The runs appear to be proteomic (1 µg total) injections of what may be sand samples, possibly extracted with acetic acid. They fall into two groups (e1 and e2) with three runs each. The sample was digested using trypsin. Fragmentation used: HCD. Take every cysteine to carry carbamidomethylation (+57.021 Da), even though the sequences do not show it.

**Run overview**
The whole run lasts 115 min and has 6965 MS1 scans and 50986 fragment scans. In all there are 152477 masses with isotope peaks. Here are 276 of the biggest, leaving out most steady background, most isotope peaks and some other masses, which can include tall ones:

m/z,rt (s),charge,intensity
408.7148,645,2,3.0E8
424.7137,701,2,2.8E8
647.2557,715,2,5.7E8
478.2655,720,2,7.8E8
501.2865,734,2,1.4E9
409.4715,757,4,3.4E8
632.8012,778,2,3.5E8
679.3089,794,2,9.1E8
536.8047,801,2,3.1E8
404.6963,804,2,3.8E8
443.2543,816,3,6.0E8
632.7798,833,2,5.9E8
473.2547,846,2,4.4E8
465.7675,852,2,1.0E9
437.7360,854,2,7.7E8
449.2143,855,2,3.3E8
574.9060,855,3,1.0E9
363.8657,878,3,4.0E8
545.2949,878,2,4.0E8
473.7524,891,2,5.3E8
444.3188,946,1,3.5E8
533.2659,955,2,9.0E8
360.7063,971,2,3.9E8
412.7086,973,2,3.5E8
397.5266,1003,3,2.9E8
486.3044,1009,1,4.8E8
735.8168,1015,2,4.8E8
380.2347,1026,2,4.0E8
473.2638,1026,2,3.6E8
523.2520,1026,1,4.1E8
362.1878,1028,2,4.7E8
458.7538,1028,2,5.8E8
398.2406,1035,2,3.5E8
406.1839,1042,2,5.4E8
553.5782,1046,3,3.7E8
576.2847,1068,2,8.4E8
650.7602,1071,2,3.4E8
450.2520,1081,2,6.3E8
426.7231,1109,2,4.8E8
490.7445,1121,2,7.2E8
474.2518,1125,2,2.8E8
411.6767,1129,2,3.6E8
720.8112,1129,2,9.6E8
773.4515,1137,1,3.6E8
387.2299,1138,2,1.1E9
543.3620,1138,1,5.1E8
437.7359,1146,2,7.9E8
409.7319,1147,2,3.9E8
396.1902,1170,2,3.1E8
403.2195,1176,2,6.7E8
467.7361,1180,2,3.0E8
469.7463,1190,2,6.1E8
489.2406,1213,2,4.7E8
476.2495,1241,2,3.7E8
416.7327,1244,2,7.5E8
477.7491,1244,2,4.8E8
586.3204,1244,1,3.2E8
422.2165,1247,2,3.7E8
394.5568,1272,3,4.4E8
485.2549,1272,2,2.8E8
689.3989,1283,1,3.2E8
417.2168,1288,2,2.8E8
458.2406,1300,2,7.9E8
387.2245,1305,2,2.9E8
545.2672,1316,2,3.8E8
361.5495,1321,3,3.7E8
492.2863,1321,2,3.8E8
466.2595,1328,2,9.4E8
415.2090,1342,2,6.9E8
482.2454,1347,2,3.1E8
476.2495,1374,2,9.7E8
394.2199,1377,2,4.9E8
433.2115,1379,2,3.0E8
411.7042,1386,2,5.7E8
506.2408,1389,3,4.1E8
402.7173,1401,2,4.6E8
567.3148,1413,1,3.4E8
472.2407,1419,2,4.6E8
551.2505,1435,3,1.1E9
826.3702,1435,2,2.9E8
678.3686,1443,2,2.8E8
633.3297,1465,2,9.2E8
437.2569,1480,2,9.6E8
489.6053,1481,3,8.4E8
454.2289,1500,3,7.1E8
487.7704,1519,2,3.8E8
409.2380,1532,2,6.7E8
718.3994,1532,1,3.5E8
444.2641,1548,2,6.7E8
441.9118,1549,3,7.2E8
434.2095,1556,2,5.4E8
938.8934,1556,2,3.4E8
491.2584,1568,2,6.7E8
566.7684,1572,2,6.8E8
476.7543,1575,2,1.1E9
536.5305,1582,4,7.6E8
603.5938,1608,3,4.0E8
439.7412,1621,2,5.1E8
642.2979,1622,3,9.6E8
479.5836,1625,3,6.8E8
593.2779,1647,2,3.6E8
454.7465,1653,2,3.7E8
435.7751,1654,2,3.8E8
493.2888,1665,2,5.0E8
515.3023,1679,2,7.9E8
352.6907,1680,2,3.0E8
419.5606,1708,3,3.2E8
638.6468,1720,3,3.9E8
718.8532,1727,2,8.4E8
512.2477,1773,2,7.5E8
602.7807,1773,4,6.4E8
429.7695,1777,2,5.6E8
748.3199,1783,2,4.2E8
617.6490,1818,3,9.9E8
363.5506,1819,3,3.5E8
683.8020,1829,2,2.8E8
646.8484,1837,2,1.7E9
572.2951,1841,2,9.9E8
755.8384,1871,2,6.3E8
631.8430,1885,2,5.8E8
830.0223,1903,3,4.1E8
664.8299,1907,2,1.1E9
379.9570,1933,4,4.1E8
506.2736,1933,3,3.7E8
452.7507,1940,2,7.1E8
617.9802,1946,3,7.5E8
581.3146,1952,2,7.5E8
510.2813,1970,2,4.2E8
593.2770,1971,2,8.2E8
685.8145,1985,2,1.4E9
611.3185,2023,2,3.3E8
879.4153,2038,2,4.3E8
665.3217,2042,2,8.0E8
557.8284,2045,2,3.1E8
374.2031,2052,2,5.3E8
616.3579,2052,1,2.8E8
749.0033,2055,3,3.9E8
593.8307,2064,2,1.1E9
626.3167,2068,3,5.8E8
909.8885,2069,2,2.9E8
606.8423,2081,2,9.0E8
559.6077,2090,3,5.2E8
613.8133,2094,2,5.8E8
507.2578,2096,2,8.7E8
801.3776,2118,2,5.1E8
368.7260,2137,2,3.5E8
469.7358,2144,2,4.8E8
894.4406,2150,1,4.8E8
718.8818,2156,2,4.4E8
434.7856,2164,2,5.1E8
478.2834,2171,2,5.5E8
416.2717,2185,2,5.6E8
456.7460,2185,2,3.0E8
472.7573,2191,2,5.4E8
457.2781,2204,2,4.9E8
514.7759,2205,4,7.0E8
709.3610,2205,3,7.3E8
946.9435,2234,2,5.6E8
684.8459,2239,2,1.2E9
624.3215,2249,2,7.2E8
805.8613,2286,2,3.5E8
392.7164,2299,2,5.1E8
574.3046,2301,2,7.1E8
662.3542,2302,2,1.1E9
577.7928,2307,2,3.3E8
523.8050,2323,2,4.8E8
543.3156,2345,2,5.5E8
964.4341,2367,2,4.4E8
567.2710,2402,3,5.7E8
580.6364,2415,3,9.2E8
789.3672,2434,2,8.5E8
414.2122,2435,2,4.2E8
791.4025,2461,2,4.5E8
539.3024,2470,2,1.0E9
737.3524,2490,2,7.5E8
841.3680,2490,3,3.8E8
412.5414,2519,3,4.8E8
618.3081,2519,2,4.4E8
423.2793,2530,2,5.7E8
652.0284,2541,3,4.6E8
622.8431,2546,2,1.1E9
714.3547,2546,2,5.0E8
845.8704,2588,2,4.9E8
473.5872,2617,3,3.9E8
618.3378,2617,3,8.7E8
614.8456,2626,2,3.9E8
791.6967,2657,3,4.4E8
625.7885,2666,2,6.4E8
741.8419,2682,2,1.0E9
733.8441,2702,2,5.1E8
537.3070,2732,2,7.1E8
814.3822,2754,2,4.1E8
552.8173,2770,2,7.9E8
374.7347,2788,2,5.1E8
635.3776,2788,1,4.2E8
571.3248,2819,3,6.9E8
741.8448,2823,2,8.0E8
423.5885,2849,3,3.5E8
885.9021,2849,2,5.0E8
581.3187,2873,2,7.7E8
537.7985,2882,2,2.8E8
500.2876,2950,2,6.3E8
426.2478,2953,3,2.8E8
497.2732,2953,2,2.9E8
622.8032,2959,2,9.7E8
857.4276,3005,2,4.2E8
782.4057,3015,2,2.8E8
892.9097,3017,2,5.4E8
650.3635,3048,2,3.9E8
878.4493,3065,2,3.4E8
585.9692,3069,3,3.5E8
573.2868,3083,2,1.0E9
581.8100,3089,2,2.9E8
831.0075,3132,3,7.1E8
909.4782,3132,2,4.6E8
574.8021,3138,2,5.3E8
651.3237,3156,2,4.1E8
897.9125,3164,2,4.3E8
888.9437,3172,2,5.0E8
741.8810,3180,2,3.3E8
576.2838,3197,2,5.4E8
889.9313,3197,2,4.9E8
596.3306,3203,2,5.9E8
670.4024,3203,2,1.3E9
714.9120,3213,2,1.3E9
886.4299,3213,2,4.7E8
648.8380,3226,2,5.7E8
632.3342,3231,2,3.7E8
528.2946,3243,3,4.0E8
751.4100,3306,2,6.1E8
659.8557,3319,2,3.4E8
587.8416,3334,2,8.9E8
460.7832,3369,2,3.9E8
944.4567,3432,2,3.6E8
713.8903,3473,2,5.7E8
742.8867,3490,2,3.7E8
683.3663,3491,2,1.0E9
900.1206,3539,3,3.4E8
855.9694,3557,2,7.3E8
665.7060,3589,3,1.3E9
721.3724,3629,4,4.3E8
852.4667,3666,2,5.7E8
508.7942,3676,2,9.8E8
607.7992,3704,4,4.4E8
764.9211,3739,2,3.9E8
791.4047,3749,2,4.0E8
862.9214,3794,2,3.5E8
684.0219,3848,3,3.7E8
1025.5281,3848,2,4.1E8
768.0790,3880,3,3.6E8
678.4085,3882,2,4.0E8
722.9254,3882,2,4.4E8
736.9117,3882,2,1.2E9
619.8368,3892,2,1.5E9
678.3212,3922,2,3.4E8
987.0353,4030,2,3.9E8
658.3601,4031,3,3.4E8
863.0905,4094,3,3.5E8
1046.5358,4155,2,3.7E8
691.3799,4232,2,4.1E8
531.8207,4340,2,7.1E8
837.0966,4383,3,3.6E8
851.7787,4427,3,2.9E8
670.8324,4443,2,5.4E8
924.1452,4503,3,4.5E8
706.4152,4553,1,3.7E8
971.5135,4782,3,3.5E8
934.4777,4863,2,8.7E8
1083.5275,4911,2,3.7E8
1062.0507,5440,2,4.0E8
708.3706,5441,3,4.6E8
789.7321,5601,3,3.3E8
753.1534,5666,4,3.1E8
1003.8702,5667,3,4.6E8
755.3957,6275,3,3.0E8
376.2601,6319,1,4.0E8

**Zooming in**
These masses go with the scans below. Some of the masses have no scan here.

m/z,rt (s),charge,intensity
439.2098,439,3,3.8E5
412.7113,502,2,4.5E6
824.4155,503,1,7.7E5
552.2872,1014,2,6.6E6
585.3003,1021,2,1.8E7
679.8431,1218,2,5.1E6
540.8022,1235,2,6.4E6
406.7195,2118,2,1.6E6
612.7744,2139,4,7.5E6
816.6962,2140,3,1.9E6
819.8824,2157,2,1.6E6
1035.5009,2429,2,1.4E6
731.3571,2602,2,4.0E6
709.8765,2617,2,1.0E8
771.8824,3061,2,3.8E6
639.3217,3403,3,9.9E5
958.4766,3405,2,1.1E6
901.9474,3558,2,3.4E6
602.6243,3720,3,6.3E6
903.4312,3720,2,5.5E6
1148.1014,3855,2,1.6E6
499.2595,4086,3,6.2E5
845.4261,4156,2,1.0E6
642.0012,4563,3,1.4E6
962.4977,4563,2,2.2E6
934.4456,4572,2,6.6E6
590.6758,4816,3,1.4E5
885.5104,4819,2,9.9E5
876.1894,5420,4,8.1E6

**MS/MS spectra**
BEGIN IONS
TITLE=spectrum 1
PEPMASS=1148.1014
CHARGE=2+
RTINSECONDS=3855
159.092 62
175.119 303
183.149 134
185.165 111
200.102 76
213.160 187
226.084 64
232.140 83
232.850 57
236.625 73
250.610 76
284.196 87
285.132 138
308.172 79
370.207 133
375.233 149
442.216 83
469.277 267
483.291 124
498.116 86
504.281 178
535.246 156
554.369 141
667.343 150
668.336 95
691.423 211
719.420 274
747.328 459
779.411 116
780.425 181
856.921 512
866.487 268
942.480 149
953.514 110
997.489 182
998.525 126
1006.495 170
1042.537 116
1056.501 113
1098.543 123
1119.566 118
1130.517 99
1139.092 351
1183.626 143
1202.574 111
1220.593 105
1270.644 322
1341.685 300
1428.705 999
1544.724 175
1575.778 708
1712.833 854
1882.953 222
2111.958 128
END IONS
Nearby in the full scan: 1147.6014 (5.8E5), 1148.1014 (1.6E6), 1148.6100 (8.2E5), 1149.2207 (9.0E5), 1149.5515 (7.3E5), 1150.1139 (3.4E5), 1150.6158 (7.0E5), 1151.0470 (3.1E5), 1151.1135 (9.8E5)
Assignments: nothing assigned
Peptide matches: unassigned
Several fragments fit a peptide of similar m/z: VLAQGIHFSASNAAFLYETVR/2 at m/z 1147.60, with y1 175.12, b2 213.16, b3 284.20, y3 375.23, b5 469.28, y4 504.28, y5 667.34, b7 719.42, y6 780.43, b8 866.49, b9 953.51, y8 998.53, y11 1270.64, y12 1341.69, y13 1428.71, y14 1575.78, y15 1712.83, y17 1882.95

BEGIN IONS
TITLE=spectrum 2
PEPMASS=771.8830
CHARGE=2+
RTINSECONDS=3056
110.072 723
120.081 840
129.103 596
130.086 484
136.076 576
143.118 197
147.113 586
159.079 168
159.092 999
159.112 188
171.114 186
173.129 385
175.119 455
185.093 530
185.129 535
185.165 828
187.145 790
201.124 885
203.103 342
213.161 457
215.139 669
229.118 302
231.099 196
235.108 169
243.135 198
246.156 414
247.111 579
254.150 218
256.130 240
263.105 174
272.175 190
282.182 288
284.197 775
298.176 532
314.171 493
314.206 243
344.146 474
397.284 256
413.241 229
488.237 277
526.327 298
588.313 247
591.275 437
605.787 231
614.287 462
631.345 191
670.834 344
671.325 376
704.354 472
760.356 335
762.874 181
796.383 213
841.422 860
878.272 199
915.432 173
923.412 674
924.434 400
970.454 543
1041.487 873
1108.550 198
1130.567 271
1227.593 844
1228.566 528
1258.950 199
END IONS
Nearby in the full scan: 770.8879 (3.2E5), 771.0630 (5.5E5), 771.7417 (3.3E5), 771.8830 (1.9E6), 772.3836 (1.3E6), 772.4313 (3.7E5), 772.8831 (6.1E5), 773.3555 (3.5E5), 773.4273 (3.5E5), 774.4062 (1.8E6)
Assignments:
* 110.07 = imm H
* 159.09 = imm W
* 175.12 = y1
* 185.09 = b2-H2O
* 203.10 = b2
* 246.16 = y2
* 298.18 = b3-H2O
* 591.28 = y5
* 605.79 = y10-NH3^2
* 614.29 = y10^2
* 670.83 = y11^2
* 704.35 = y6
* 762.87 = precursor-H2O^2
* 841.42 = y7
* 970.45 = y8
* 1041.49 = y9
* 1227.59 = y10
Peptide matches:
#1 TTIWAEHLSEEAR [very strong, 99%]

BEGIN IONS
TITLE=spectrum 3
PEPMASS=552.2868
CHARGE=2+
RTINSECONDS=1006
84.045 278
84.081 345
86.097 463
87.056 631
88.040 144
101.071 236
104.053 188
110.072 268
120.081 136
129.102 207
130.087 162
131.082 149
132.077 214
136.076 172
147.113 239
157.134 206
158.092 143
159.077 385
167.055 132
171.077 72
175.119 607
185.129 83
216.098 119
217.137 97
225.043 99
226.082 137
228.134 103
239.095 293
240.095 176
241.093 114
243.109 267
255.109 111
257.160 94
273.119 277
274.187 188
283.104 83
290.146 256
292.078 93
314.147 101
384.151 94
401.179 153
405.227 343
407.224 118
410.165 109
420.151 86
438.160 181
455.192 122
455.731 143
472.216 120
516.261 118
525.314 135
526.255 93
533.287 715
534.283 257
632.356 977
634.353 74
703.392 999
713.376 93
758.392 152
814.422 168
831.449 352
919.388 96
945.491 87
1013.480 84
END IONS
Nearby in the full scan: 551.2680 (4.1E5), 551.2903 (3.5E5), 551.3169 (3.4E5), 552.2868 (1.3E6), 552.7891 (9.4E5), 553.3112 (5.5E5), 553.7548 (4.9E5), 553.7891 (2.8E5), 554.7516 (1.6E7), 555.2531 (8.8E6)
Assignments:
* 84.05 = imm Q-NH3
* 87.06 = imm N
* 101.07 = imm Q
* 104.05 = imm M
* 131.08 = a2
* 158.09 = y1-NH3
* 159.08 = b2
* 175.12 = y1
* 228.13 = int. VQ
* 243.11 = int. NQ
* 255.11 = b3-H2O
* 257.16 = y2-NH3
* 273.12 = b3
* 274.19 = y2
* 314.15 = int. NQA
* 384.15 = b4-NH3
* 401.18 = b4
* 405.23 = y3
* 455.19 = b5-NH3
* 472.22 = b5
* 516.26 = y4-NH3
* 533.29 = y4
* 632.36 = y5
* 703.39 = y6
* 814.42 = y7-NH3
* 831.45 = y7
* 945.49 = y8
Peptide matches:
#1 TGNQAVQMVR [very strong, 99%]

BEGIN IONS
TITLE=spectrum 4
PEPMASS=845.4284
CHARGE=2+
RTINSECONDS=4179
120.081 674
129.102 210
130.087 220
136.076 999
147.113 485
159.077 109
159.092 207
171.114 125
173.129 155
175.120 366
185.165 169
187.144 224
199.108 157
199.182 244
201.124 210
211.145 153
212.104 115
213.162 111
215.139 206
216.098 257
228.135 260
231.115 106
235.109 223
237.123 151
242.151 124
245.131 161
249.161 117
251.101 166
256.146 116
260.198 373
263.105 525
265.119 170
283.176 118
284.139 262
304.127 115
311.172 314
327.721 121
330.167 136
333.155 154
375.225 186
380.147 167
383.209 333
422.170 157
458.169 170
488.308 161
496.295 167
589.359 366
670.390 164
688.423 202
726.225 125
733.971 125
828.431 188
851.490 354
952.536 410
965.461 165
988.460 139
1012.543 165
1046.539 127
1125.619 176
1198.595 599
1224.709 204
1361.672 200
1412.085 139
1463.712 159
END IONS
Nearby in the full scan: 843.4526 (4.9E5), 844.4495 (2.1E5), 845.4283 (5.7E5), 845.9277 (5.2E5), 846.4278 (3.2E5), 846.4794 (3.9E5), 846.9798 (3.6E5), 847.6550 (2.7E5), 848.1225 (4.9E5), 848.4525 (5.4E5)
Assignments:
* 129.10 = y1-H2O
* 130.09 = y1-NH3
* 136.08 = imm Y
* 147.11 = y1
* 171.11 = b2
* 216.10 = int. GGT
* 228.14 = b3
* 260.20 = y2
* 311.17 = b4-H2O
* 330.17 = int. TLD
* 375.23 = y3
* 380.15 = int. TYD
* 488.31 = y4
* 589.36 = y5
* 688.42 = y6
* 851.49 = y7
* 952.54 = y8
* 1198.60 = y10
* 1361.67 = y11
Peptide matches:
#1 IGGTYDMTYVTLDIK [very strong, 99%]

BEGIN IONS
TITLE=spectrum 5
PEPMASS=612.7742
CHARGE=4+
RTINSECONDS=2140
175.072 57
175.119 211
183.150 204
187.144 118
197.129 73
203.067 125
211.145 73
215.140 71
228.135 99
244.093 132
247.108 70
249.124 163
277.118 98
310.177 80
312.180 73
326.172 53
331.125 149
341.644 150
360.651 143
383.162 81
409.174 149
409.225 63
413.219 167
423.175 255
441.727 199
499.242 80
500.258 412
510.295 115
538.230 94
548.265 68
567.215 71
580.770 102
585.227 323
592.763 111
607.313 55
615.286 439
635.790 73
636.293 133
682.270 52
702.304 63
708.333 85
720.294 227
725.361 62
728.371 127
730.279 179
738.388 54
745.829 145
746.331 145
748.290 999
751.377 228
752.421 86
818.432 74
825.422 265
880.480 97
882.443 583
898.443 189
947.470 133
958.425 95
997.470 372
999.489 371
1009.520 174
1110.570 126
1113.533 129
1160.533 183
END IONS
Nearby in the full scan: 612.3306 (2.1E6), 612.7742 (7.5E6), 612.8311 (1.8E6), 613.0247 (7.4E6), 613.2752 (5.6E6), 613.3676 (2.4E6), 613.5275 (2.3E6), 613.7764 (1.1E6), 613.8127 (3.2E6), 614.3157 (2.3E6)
Assignments:
* 175.07 = b2
* 175.12 = y1
* 183.15 = int. PI-CO
* 203.07 = int. SD
* 211.15 = int. PI
* 244.09 = int. DQ
* 312.18 = y2
* 326.17 = int. PLD
* 331.13 = int. SDQ
* 423.18 = b8^2
* 441.73 = y8^2
* 499.24 = y9^2
* 500.26 = y4
* 567.22 = b6-H2O
* 580.77 = y10^2
* 585.23 = b6
* 615.29 = y5
* 635.79 = y11-H2O^2
* 720.29 = a7
* 728.37 = y6
* 730.28 = b7-H2O
* 745.83 = y13^2
* 746.33 = y13^2 iso1
* 748.29 = b7
* 825.42 = y7
* 882.44 = y8
* 958.43 = b9
* 997.47 = y9
* 1160.53 = y10
Peptide matches:
#1 SSAHSDYPISDQYDGPLDSTHR [very strong, 99%]

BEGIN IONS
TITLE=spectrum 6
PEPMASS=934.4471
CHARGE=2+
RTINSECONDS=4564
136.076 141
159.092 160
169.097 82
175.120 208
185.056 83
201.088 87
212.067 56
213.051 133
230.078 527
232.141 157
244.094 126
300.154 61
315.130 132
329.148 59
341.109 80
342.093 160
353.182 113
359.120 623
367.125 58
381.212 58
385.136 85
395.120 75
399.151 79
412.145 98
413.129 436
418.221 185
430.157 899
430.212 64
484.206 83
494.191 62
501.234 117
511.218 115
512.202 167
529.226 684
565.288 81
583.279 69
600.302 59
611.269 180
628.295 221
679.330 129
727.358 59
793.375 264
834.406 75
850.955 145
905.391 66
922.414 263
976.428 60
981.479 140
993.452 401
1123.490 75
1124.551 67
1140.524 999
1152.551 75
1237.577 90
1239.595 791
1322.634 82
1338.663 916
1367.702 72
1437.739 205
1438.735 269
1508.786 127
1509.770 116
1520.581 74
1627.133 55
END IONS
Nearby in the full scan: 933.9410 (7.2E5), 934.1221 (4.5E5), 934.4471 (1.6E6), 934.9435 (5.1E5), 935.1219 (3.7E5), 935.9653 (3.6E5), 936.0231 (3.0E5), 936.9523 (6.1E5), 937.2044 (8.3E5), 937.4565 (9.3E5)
Assignments: nothing assigned
Peptide matches: no peptide assigned
Several fragments fit a peptide of similar m/z: DNEAVVVFAENNFWGR/2 at m/z 933.94, with y1 175.12, b2 230.08, y2 232.14, b3 359.12, y3 418.22, b4 430.16, b5 529.23, y4 565.29, b6 628.30, y5 679.33, b7 727.36, y6 793.38, y7 922.41, y8 993.45, y9 1140.52, y10 1239.60, y11 1338.66

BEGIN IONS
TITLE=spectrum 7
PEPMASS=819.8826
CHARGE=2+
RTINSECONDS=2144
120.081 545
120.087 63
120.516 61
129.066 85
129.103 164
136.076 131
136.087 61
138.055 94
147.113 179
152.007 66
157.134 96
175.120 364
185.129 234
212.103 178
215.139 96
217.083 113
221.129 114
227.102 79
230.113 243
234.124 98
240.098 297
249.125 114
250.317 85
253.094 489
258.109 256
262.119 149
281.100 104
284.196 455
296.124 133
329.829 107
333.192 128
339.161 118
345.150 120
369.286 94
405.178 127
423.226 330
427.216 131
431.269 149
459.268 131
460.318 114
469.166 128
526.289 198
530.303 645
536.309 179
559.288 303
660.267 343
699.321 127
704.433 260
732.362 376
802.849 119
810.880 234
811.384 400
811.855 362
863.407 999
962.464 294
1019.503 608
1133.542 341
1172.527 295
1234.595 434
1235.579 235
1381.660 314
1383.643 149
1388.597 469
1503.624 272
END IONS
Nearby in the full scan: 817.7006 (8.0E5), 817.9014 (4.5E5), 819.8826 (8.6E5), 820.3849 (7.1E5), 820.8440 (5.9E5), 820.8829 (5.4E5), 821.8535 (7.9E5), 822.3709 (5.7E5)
Assignments:
* 120.08 = imm F
* 129.07 = int. AG
* 175.12 = y1
* 221.13 = int. FT-CO
* 230.11 = a2
* 240.10 = b2-H2O
* 249.13 = int. FT
* 258.11 = b2
* 405.18 = b3
* 459.27 = y4
* 530.30 = y5
* 660.27 = b6-NH3
* 732.36 = y7
* 810.88 = precursor-H2O^2
* 811.38 = precursor-H2O^2 iso1
* 863.41 = y8
* 962.46 = y9
* 1019.50 = y10
* 1133.54 = y11
* 1234.60 = y12
* 1381.66 = y13
Peptide matches:
#1 QEFTNGVMSDAGVQR [very strong, 99%]

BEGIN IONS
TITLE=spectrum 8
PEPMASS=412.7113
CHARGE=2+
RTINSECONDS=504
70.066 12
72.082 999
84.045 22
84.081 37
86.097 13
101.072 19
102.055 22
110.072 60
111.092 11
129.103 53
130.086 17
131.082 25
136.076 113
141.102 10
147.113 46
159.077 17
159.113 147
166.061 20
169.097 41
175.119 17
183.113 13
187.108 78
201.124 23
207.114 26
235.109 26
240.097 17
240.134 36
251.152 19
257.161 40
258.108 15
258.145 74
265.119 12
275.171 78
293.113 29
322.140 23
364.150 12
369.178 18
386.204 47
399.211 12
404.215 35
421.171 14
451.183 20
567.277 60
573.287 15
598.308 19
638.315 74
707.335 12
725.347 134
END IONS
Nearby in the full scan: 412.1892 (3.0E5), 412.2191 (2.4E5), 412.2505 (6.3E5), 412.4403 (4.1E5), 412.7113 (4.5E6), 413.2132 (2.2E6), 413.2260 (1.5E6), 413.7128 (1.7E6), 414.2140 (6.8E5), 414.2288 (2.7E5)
Assignments:
* 72.08 = imm V
* 84.05 = imm E-H2O
* 84.08 = imm K-NH3
* 101.07 = imm Q
* 102.06 = imm E
* 129.10 = y1-H2O
* 130.09 = y1-NH3
* 131.08 = int. SA-CO
* 136.08 = imm Y
* 147.11 = y1
* 159.08 = int. SA
* 159.11 = a2
* 169.10 = b2-H2O
* 187.11 = b2
* 207.11 = int. AY-CO
* 235.11 = int. AY
* 240.10 = int. EQ-H2O
* 240.13 = b3-H2O
* 257.16 = y2-H2O
* 258.11 = int. EQ
* 258.15 = b3
* 265.12 = int. YE-CO
* 275.17 = y2
* 293.11 = int. YE
* 322.14 = int. SAY
* 364.15 = int. AYE
* 386.20 = y3-H2O
* 404.22 = y3
* 421.17 = int. YEQ
* 451.18 = int. SAYE
* 567.28 = y4
* 638.32 = y5
* 707.34 = y6-H2O
* 725.35 = y6
Peptide matches:
#1 VSAYEQK [very strong, 99%]

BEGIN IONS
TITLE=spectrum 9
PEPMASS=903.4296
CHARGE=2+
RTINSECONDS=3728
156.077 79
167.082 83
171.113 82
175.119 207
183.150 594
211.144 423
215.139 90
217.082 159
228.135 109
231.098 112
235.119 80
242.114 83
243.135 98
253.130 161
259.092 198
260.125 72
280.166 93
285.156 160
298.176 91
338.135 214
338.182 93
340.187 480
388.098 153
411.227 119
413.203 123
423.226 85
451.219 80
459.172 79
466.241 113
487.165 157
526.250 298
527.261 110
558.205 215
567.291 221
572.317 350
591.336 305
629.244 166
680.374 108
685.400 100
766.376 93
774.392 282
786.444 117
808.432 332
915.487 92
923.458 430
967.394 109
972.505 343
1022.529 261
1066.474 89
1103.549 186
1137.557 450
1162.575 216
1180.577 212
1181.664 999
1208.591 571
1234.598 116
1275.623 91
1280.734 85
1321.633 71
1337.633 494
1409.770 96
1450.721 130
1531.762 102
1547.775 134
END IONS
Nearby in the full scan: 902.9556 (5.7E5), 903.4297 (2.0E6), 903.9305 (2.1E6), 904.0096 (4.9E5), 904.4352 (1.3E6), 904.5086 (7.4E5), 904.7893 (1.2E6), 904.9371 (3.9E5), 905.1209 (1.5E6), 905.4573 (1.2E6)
Assignments:
* 175.12 = y1
* 231.10 = a2
* 259.09 = b2
* 338.14 = b3-H2O
* 338.18 = y2
* 340.19 = int. EPL
* 411.23 = int. PLEA
* 451.22 = b4-H2O
* 466.24 = y3
* 526.25 = int. PLEAD
* 567.29 = y4
* 680.37 = y5
* 774.39 = y13^2
* 808.43 = y6
* 923.46 = y7
* 1022.53 = y8
* 1137.56 = y9
* 1208.59 = y10
* 1337.63 = y11
* 1450.72 = y12
* 1547.78 = y13
Peptide matches:
#1 EEPLEADVDQLTQYR [very strong, 99%]

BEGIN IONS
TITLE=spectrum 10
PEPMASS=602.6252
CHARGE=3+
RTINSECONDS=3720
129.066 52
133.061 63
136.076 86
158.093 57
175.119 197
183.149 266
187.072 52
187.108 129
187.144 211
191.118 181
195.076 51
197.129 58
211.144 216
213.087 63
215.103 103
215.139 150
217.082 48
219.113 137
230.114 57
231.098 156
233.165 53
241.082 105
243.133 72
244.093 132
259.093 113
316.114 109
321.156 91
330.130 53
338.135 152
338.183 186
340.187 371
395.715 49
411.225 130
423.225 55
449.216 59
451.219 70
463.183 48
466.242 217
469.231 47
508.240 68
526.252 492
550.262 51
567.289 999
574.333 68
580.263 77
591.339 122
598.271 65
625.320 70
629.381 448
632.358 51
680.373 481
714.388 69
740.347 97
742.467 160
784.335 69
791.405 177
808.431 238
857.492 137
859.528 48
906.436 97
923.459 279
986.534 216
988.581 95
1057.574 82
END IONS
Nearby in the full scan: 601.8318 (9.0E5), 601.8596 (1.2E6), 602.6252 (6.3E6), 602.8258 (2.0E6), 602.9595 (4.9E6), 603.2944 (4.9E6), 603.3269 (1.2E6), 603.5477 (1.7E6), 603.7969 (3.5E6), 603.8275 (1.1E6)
The same neutral mass as scan 9, at another charge and at about the same time. Recurring here: scan 9's b2, y1, y2, y3, y4, y5, y6 and y7.
Assignments:
* 136.08 = imm Y
* 158.09 = y1-NH3
* 175.12 = y1
* 183.15 = int. PL-CO
* 187.07 = int. AD
* 187.11 = int. DV-CO
* 187.14 = int. LT-CO
* 197.13 = int. LT-H2O
* 211.14 = int. PL
* 215.10 = int. DV
* 215.14 = int. LT
* 230.11 = int. TQ
* 231.10 = a2
* 241.08 = b2-H2O
* 243.13 = int. LE
* 244.09 = int. DQ
* 259.09 = b2
* 316.11 = int. EAD
* 321.16 = y2-NH3
* 330.13 = int. DVD
* 338.14 = b3-H2O
* 338.18 = y2
* 340.19 = int. EPL
* 395.72 = y6-H2O^2
* 411.23 = int. PLEA
* 449.22 = y3-NH3
* 451.22 = b4-H2O
* 466.24 = y3
* 469.23 = b4
* 526.25 = int. PLEAD
* 550.26 = y4-NH3
* 567.29 = y4
* 580.26 = b5-H2O
* 598.27 = b5
* 625.32 = int. PLEADV
* 680.37 = y5
* 784.34 = b7
* 791.41 = y6-NH3
* 808.43 = y6
* 906.44 = y7-NH3
* 923.46 = y7
Peptide matches:
#1 EEPLEADVDQLTQYR [very strong, 99%]

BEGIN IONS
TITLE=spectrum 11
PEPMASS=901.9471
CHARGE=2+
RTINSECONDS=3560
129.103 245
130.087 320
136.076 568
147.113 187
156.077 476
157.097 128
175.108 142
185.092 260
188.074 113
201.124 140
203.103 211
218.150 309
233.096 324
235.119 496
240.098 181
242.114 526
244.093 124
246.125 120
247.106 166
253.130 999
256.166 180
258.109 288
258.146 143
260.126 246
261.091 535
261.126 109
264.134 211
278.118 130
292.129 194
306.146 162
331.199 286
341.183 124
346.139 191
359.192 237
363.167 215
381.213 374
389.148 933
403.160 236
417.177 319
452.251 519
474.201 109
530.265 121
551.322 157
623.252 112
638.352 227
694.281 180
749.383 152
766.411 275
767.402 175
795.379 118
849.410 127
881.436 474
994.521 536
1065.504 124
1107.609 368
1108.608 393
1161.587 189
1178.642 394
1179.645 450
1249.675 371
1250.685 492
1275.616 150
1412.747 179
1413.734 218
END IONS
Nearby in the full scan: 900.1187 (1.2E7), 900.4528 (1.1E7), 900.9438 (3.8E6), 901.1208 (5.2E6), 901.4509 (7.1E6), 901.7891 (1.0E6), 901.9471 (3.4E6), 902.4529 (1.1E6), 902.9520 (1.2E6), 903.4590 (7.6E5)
Assignments:
* 129.10 = y1-H2O
* 130.09 = y1-NH3
* 136.08 = imm Y
* 147.11 = y1
* 201.12 = y2-NH3
* 218.15 = y2
* 233.10 = a2
* 240.10 = int. EQ-H2O
* 244.09 = int. DQ
* 256.17 = int. AAL
* 258.11 = int. EQ
* 258.15 = int. SVA
* 261.09 = b2
* 264.13 = int. QY-CO
* 292.13 = int. QY
* 306.15 = int. YAA
* 363.17 = int. QYA
* 381.21 = y3
* 389.15 = b3
* 452.25 = y4
* 551.32 = y5
* 623.25 = b5
* 638.35 = y6
* 694.28 = b6
* 749.38 = y7-NH3
* 766.41 = y7
* 881.44 = y8
* 994.52 = y9
* 1107.61 = y10
* 1108.61 = y10 iso1
* 1178.64 = y11
* 1179.65 = y11 iso1
* 1249.68 = y12
* 1250.69 = y12 iso1
* 1412.75 = y13
Peptide matches:
#1 MEQYAALIDQSVAYAK selected as M+2 [very strong, 99%]

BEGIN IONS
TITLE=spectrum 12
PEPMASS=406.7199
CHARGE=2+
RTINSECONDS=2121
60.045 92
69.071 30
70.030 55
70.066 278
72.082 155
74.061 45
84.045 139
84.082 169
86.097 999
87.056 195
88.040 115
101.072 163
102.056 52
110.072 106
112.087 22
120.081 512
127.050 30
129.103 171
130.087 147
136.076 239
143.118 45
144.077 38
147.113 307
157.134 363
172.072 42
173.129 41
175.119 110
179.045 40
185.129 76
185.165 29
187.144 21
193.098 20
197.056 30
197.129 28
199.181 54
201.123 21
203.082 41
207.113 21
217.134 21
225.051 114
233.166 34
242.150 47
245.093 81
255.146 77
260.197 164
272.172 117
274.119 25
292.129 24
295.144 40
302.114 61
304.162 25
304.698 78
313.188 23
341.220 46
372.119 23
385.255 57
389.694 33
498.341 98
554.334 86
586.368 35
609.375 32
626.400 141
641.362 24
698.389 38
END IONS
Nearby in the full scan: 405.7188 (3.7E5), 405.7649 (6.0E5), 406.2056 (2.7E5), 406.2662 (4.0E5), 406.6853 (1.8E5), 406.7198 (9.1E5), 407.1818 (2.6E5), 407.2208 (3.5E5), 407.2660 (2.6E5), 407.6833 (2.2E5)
Assignments:
* 60.05 = imm S
* 84.08 = imm K-NH3
* 86.10 = imm L/I
* 87.06 = a1
* 120.08 = imm F
* 129.10 = y1-H2O
* 130.09 = y1-NH3
* 144.08 = a2
* 147.11 = y1
* 172.07 = b2
* 260.20 = y2
* 274.12 = int. GSF-H2O
* 292.13 = int. GSF
* 554.33 = y4
* 641.36 = y5
* 698.39 = y6
Peptide matches:
#1 NGSFFLK [strong, 95%]

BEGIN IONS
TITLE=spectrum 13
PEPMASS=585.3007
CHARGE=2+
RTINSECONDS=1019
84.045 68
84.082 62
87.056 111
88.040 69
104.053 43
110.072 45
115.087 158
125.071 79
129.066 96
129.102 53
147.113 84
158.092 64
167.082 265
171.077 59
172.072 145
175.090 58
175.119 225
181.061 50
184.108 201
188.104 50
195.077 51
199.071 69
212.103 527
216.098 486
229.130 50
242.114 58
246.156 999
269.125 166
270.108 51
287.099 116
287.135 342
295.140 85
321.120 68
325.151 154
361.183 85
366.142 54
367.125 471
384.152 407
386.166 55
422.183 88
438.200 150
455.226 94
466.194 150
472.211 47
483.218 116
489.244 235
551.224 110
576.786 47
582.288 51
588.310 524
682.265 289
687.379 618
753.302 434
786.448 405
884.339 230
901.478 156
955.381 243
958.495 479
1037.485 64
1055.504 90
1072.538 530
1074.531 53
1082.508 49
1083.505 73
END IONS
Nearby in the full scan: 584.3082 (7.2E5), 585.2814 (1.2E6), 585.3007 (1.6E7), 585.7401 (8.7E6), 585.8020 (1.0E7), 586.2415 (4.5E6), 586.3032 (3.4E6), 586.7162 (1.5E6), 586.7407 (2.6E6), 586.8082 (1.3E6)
Assignments:
* 84.05 = imm Q-NH3
* 87.06 = imm N
* 88.04 = imm D
* 158.09 = y1-NH3
* 172.07 = int. NG
* 175.12 = y1
* 184.11 = a2
* 195.08 = b2-NH3
* 212.10 = b2
* 229.13 = y2-NH3
* 246.16 = y2
* 269.13 = b3
* 287.10 = int. NGD
* 361.18 = y3
* 366.14 = b4-H2O
* 367.13 = b4-NH3
* 384.15 = b4
* 386.17 = int. NGDV
* 455.23 = a5
* 466.19 = b5-NH3
* 472.21 = y4-NH3
* 483.22 = b5
* 489.24 = y4
* 576.79 = precursor-NH3^2
* 582.29 = b6
* 588.31 = y5
* 687.38 = y6
* 786.45 = y7
* 901.48 = y8
* 958.50 = y9
* 1055.50 = y10-NH3
* 1072.54 = y10
Peptide matches:
#1 PNGDVVVQDAR [very strong, 99%]

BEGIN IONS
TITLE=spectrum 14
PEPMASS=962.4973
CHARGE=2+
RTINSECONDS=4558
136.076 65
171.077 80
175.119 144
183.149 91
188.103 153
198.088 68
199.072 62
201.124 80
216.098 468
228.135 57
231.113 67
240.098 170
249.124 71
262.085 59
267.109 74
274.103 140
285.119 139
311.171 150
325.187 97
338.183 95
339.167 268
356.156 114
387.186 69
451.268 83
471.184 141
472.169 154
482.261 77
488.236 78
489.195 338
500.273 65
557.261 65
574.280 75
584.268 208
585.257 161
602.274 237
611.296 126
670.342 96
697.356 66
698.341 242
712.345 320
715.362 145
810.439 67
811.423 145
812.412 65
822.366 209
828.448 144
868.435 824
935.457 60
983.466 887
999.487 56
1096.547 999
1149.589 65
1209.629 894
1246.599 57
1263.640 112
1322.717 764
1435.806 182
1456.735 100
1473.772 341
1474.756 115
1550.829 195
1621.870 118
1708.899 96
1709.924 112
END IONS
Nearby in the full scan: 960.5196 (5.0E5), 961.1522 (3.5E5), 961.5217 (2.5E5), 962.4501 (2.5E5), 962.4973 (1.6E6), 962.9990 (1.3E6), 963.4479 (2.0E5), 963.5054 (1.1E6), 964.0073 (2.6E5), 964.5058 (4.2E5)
Assignments:
* 136.08 = imm Y
* 175.12 = y1
* 188.10 = a2
* 198.09 = b2-H2O
* 199.07 = b2-NH3
* 201.12 = int. VT
* 216.10 = b2
* 262.09 = int. TC
* 274.10 = int. SAD
* 285.12 = b3-H2O
* 338.18 = y2
* 356.16 = b4-H2O
* 387.19 = int. SADI
* 451.27 = y3
* 471.18 = b5-H2O
* 472.17 = b5-NH3
* 489.20 = b5
* 574.28 = a6
* 584.27 = b6-H2O
* 585.26 = b6-NH3
* 602.27 = b6
* 611.30 = y4
* 697.36 = b7-H2O
* 698.34 = b7-NH3
* 712.35 = y5
* 715.36 = b7
* 810.44 = b8-H2O
* 811.42 = y6
* 828.45 = b8
* 868.44 = y7
* 983.47 = y8
* 1096.55 = y9
* 1209.63 = y10
* 1322.72 = y11
* 1435.81 = y12
* 1550.83 = y13
* 1621.87 = y14
* 1708.90 = y15
Peptide matches:
#1 NTSADILLLDGVTCLYR [very strong, 99%]

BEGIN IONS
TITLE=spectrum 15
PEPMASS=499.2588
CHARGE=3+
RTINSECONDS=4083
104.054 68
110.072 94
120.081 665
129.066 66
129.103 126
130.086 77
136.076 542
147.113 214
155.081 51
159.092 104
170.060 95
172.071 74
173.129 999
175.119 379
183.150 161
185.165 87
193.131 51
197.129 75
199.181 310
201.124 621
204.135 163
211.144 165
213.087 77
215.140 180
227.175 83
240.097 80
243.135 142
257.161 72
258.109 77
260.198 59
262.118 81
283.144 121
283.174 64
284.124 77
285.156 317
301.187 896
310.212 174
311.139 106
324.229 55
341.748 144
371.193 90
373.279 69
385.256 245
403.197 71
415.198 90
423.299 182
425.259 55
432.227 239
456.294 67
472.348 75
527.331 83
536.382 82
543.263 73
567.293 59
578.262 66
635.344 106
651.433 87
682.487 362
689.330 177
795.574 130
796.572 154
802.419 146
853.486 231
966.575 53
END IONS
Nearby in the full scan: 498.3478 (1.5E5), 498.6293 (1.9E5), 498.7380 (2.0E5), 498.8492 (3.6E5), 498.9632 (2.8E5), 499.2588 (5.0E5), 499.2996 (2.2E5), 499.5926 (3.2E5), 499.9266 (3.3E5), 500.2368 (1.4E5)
Assignments:
* 104.05 = imm M
* 120.08 = imm F
* 129.10 = y1-H2O
* 130.09 = y1-NH3
* 136.08 = imm Y
* 147.11 = y1
* 172.07 = b2
* 204.14 = y2
* 257.16 = a3
* 285.16 = b3
* 301.19 = y3
* 371.19 = int. LEQ
* 415.20 = b4-NH3
* 432.23 = b4
* 543.26 = y5-NH3
* 578.26 = b5-NH3
* 689.33 = y6
* 802.42 = y7
Peptide matches:
#1 NGLFYVLEQMPGK [very strong, 99%]

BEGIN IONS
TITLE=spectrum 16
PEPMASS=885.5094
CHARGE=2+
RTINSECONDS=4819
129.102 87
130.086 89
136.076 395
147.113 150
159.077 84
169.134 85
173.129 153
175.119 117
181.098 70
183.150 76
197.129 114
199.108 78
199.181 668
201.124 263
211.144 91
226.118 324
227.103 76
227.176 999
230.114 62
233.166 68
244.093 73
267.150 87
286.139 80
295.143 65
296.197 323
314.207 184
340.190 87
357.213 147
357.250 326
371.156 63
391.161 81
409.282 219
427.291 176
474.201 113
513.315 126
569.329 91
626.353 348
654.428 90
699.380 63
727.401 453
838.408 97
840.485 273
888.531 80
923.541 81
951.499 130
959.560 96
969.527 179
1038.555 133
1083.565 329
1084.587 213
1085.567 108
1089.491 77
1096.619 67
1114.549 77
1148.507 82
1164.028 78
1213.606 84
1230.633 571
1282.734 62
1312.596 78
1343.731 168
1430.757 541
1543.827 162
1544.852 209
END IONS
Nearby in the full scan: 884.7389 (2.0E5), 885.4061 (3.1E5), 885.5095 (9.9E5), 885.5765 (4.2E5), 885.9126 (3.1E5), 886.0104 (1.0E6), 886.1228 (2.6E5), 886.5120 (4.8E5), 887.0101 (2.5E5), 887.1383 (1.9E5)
Assignments:
* 129.10 = y1-H2O
* 130.09 = y1-NH3
* 147.11 = y1
* 159.08 = int. TG
* 173.13 = int. IS-CO
* 183.15 = int. PL-CO
* 199.18 = a2
* 201.12 = int. IS
* 211.14 = int. PL
* 227.18 = b2
* 244.09 = int. NE
* 296.20 = int. LIS-H2O
* 314.21 = int. LIS
* 357.25 = y3
* 371.16 = int. TGPD
* 391.16 = int. FNE
* 409.28 = b4-H2O
* 427.29 = b4
* 569.33 = y5
* 626.35 = y6
* 727.40 = y7
* 840.49 = y8
* 969.53 = y9
* 1083.57 = y10
* 1213.61 = y11-NH3
* 1230.63 = y11
* 1343.73 = y12
* 1430.76 = y13
* 1543.83 = y14
Peptide matches:
#1 ILISLFNEITGPDPLK [very strong, 99%]

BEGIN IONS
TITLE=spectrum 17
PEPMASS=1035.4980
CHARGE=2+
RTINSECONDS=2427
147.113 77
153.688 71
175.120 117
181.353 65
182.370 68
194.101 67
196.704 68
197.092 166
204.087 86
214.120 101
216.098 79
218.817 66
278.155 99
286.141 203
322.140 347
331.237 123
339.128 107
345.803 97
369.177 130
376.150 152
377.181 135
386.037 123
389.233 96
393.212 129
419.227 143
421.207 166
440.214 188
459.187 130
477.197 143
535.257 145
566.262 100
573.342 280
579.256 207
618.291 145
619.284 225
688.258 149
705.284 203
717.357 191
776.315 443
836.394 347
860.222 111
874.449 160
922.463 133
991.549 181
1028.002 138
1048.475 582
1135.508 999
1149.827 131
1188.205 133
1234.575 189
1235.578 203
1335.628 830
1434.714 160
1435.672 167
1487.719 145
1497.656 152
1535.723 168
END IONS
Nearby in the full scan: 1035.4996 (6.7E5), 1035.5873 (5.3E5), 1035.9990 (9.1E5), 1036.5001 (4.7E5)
Assignments:
* 147.11 = y1
* 214.12 = int. VN
* 216.10 = int. NT
* 322.14 = b3
* 377.18 = int. YVN
* 393.21 = a4
* 419.23 = y5
* 421.21 = b4
* 535.26 = b5
* 579.26 = y6
* 618.29 = b6-H2O
* 619.28 = b6-NH3
* 717.36 = b7-H2O
* 836.39 = y9
* 1048.48 = y11
* 1135.51 = y12
* 1234.58 = b12
* 1235.58 = b12 iso1
* 1335.63 = y14
* 1434.71 = y15
* 1535.72 = y16
Peptide matches:
#1 TGYVNTVTVSPDGSLCASGGK [very strong, 99%]

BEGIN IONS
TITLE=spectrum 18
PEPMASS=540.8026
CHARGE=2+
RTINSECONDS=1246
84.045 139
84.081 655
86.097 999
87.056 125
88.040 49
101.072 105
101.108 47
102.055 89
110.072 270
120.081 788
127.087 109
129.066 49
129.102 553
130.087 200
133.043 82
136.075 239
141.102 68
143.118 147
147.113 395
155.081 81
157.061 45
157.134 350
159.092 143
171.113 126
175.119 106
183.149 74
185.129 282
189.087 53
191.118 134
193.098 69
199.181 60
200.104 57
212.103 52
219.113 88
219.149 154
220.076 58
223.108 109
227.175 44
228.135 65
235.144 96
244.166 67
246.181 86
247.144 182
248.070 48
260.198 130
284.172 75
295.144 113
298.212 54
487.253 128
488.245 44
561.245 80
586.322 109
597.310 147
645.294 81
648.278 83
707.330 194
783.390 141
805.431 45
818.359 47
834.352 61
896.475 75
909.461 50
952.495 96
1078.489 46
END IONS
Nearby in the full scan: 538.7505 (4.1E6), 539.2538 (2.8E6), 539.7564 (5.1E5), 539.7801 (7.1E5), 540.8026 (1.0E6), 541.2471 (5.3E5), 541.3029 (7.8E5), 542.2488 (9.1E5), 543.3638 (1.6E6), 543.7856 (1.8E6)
Assignments:
* 84.05 = imm Q-NH3
* 84.08 = imm K-NH3
* 86.10 = imm L/I
* 101.07 = imm Q
* 101.11 = imm K
* 110.07 = imm H
* 129.10 = y1-H2O
* 130.09 = y1-NH3
* 147.11 = y1
* 157.13 = a2
* 159.09 = imm W
* 185.13 = b2
* 284.17 = y2
* 298.21 = b3
* 597.31 = y5
* 783.39 = y6
* 896.48 = y7
Peptide matches:
#1 AIIWGQQHK [very strong, 99%]

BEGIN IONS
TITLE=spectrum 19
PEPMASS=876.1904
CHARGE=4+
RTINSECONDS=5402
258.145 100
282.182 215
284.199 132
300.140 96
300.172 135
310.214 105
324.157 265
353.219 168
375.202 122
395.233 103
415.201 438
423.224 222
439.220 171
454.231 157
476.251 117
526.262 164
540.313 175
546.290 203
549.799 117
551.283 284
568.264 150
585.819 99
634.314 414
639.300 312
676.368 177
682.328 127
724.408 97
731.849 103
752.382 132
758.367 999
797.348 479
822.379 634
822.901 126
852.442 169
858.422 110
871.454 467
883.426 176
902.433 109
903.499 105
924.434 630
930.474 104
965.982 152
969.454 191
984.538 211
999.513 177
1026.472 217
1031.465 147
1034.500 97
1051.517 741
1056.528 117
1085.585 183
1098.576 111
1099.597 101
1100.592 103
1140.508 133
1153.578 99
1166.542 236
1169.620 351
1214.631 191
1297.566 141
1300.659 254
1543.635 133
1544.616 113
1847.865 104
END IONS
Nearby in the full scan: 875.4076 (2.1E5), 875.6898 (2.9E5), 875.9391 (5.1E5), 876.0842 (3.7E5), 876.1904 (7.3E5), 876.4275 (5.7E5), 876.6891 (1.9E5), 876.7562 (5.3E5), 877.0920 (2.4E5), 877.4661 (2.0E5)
Assignments: nothing assigned
Peptide matches: no confident match
Several fragments fit a peptide of similar m/z: LLGDPNLEFVAMPALAPPEVQMDPAMIAEYEK/4 at m/z 875.69, with b3 284.20, y3 439.22, y4 568.26, y5 639.30, y6 752.38, b8 852.44, y7 883.43, b9 999.51, y9 1051.52, b10 1098.58, y10 1166.54, b11 1169.62, b12 1300.66, y16 1847.87

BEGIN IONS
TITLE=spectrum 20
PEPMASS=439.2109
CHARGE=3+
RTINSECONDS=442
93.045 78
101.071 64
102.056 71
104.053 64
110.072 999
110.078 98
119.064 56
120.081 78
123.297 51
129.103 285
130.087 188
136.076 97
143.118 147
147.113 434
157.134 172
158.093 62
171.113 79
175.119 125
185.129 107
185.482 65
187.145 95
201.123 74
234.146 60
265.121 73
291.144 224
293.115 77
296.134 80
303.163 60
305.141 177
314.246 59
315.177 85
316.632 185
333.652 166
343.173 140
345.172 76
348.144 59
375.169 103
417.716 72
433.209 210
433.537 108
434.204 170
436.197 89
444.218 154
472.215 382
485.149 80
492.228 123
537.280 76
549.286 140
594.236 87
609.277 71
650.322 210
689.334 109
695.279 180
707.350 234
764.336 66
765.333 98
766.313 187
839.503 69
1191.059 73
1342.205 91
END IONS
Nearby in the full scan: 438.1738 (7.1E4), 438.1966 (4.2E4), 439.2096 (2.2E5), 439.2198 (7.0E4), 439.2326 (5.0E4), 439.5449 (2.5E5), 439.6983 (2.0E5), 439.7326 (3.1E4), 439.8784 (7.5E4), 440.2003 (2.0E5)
Assignments:
* 102.06 = imm E
* 110.07 = imm H
* 158.09 = y1-NH3
* 175.12 = y1
* 296.13 = b5-H2O^2
* 305.14 = b5^2
* 315.18 = a3
* 333.65 = b6^2
* 343.17 = b3
* 345.17 = y6-H2O^2
* 375.17 = b7-H2O^2
* 433.21 = precursor-H2O^3
* 433.54 = precursor-NH3^3
* 436.20 = y3
* 444.22 = a4
* 472.22 = b4
* 549.29 = y4
* 609.28 = b5
* 650.32 = y5
* 689.33 = y6-H2O
* 707.35 = y6
Peptide matches:
#1 RGEEHGTITCR [very strong, 99%]

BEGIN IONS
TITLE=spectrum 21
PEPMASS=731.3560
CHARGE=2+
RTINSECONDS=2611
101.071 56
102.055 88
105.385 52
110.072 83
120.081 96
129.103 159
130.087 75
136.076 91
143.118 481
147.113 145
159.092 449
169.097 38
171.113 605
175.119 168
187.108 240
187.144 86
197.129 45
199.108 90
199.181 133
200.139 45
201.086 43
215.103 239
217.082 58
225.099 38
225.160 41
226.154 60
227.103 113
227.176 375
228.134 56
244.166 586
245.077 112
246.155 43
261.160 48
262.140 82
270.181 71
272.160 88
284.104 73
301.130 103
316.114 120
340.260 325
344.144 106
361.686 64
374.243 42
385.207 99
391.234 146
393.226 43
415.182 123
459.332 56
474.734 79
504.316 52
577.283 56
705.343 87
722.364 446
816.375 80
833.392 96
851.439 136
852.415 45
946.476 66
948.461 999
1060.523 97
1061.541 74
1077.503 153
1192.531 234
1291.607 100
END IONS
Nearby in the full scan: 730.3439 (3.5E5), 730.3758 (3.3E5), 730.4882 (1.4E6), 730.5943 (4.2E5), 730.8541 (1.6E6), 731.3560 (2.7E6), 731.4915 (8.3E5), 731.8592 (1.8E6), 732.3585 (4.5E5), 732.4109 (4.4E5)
Assignments:
* 102.06 = imm E
* 120.08 = imm F
* 143.12 = a2
* 171.11 = b2
* 175.12 = y1
* 187.11 = int. VD-CO
* 199.11 = int. PT
* 215.10 = int. VD
* 217.08 = int. DE-CO
* 227.10 = int. EP
* 245.08 = int. DE
* 246.16 = y2
* 270.18 = b3
* 344.14 = int. VDE
* 361.69 = y6^2
* 385.21 = b4
* 393.23 = y3
* 474.73 = y8^2
* 705.34 = y6-NH3
* 722.36 = y6
* 833.39 = y7-H2O
* 948.46 = y8
* 1077.50 = y9
* 1192.53 = y10
* 1291.61 = y11
Peptide matches:
#1 AVVDEPEPTMFAR [very strong, 99%]

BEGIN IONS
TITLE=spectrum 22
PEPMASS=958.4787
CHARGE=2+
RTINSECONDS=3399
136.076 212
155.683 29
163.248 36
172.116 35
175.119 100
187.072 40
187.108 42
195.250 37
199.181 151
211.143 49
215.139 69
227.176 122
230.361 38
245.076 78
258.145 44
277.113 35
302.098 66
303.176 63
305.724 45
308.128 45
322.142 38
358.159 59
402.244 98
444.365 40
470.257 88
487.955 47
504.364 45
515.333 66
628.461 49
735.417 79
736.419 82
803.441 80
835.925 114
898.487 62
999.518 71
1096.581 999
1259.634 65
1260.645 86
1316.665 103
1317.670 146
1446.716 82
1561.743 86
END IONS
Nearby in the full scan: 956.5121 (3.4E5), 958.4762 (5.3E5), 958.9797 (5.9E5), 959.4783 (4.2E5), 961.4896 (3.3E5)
Assignments:
* 136.08 = imm Y
* 175.12 = y1
* 187.07 = int. EG
* 199.18 = a2
* 227.18 = b2
* 245.08 = int. ED
* 302.10 = int. DEG
* 303.18 = y2
* 322.14 = int. TYG
* 358.16 = int. LED
* 402.24 = y3
* 515.33 = y4
* 735.42 = y6
* 898.49 = y7
* 999.52 = y8
* 1096.58 = y9
* 1259.63 = y10
* 1260.65 = y10 iso1
* 1316.67 = y11
* 1317.67 = y11 iso1
Peptide matches:
#1 LLEDEGYPTYGYLVQR [very strong, 99%]

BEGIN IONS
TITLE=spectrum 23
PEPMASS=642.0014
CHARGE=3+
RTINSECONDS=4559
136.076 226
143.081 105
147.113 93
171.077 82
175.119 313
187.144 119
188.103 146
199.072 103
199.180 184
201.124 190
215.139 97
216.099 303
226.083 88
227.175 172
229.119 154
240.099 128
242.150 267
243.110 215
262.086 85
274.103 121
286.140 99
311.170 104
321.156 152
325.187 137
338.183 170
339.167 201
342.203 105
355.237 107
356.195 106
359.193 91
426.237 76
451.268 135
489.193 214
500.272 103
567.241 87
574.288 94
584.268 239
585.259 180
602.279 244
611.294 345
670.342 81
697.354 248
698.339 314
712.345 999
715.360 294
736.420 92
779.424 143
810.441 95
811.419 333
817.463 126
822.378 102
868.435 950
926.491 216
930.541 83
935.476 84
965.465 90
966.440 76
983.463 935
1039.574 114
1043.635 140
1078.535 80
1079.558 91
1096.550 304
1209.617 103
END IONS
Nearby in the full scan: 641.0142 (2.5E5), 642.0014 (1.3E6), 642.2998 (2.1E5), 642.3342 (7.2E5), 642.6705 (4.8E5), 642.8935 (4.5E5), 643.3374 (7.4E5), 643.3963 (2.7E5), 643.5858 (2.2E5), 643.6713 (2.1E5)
Same neutral mass as scan 14, in a different charge state and at about the same time. Shared peaks include that scan's y3, y4, y5, y6, y7, y8, y9 and y10.
Assignments:
* 136.08 = imm Y
* 175.12 = y1
* 188.10 = a2
* 199.07 = b2-NH3
* 199.18 = int. IL-CO
* 201.12 = int. VT
* 216.10 = b2
* 227.18 = int. IL
* 229.12 = int. DI
* 262.09 = int. TC
* 274.10 = int. SAD
* 286.14 = int. LDG
* 321.16 = y2-NH3
* 338.18 = y2
* 342.20 = int. DIL
* 451.27 = y3
* 489.19 = b5
* 574.29 = a6
* 584.27 = b6-H2O
* 585.26 = b6-NH3
* 602.28 = b6
* 611.29 = y4
* 697.35 = b7-H2O
* 698.34 = b7-NH3
* 712.35 = y5
* 715.36 = b7
* 810.44 = b8-H2O
* 811.42 = y6
* 868.44 = y7
* 966.44 = y8-NH3
* 983.46 = y8
* 1078.54 = y9-H2O
* 1096.55 = y9
* 1209.62 = y10
Peptide matches:
#1 NTSADILLLDGVTCLYR [very strong, 99%]
Likely co-fragmented peptide: NQLFAFWLSR/2 at m/z 641.34, with b2 243.11, b3 356.20, y6 779.42, y7 926.49, y8 1039.57

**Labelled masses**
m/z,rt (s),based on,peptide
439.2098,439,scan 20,RGEEHGTITCR
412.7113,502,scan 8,VSAYEQK
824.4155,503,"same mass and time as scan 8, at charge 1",VSAYEQK
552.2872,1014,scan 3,TGNQAVQMVR
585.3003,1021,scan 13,PNGDVVVQDAR
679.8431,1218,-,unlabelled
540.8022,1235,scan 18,AIIWGQQHK
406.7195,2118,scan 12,NGSFFLK
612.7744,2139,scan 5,SSAHSDYPISDQYDGPLDSTHR
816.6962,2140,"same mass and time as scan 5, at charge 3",SSAHSDYPISDQYDGPLDSTHR
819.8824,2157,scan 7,QEFTNGVMSDAGVQR
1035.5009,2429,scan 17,TGYVNTVTVSPDGSLCASGGK
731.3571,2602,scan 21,AVVDEPEPTMFAR
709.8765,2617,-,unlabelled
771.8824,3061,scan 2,TTIWAEHLSEEAR
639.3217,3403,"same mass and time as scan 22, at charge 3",LLEDEGYPTYGYLVQR
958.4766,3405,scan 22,LLEDEGYPTYGYLVQR
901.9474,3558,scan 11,MEQYAALIDQSVAYAK selected as M+2
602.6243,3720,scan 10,EEPLEADVDQLTQYR
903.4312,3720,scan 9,EEPLEADVDQLTQYR
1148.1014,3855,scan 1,unlabelled
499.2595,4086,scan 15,NGLFYVLEQMPGK
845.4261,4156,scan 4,IGGTYDMTYVTLDIK
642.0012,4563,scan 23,NTSADILLLDGVTCLYR
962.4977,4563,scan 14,NTSADILLLDGVTCLYR
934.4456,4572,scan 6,unlabelled
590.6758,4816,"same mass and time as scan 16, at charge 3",ILISLFNEITGPDPLK
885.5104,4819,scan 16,ILISLFNEITGPDPLK
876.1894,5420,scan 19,unlabelled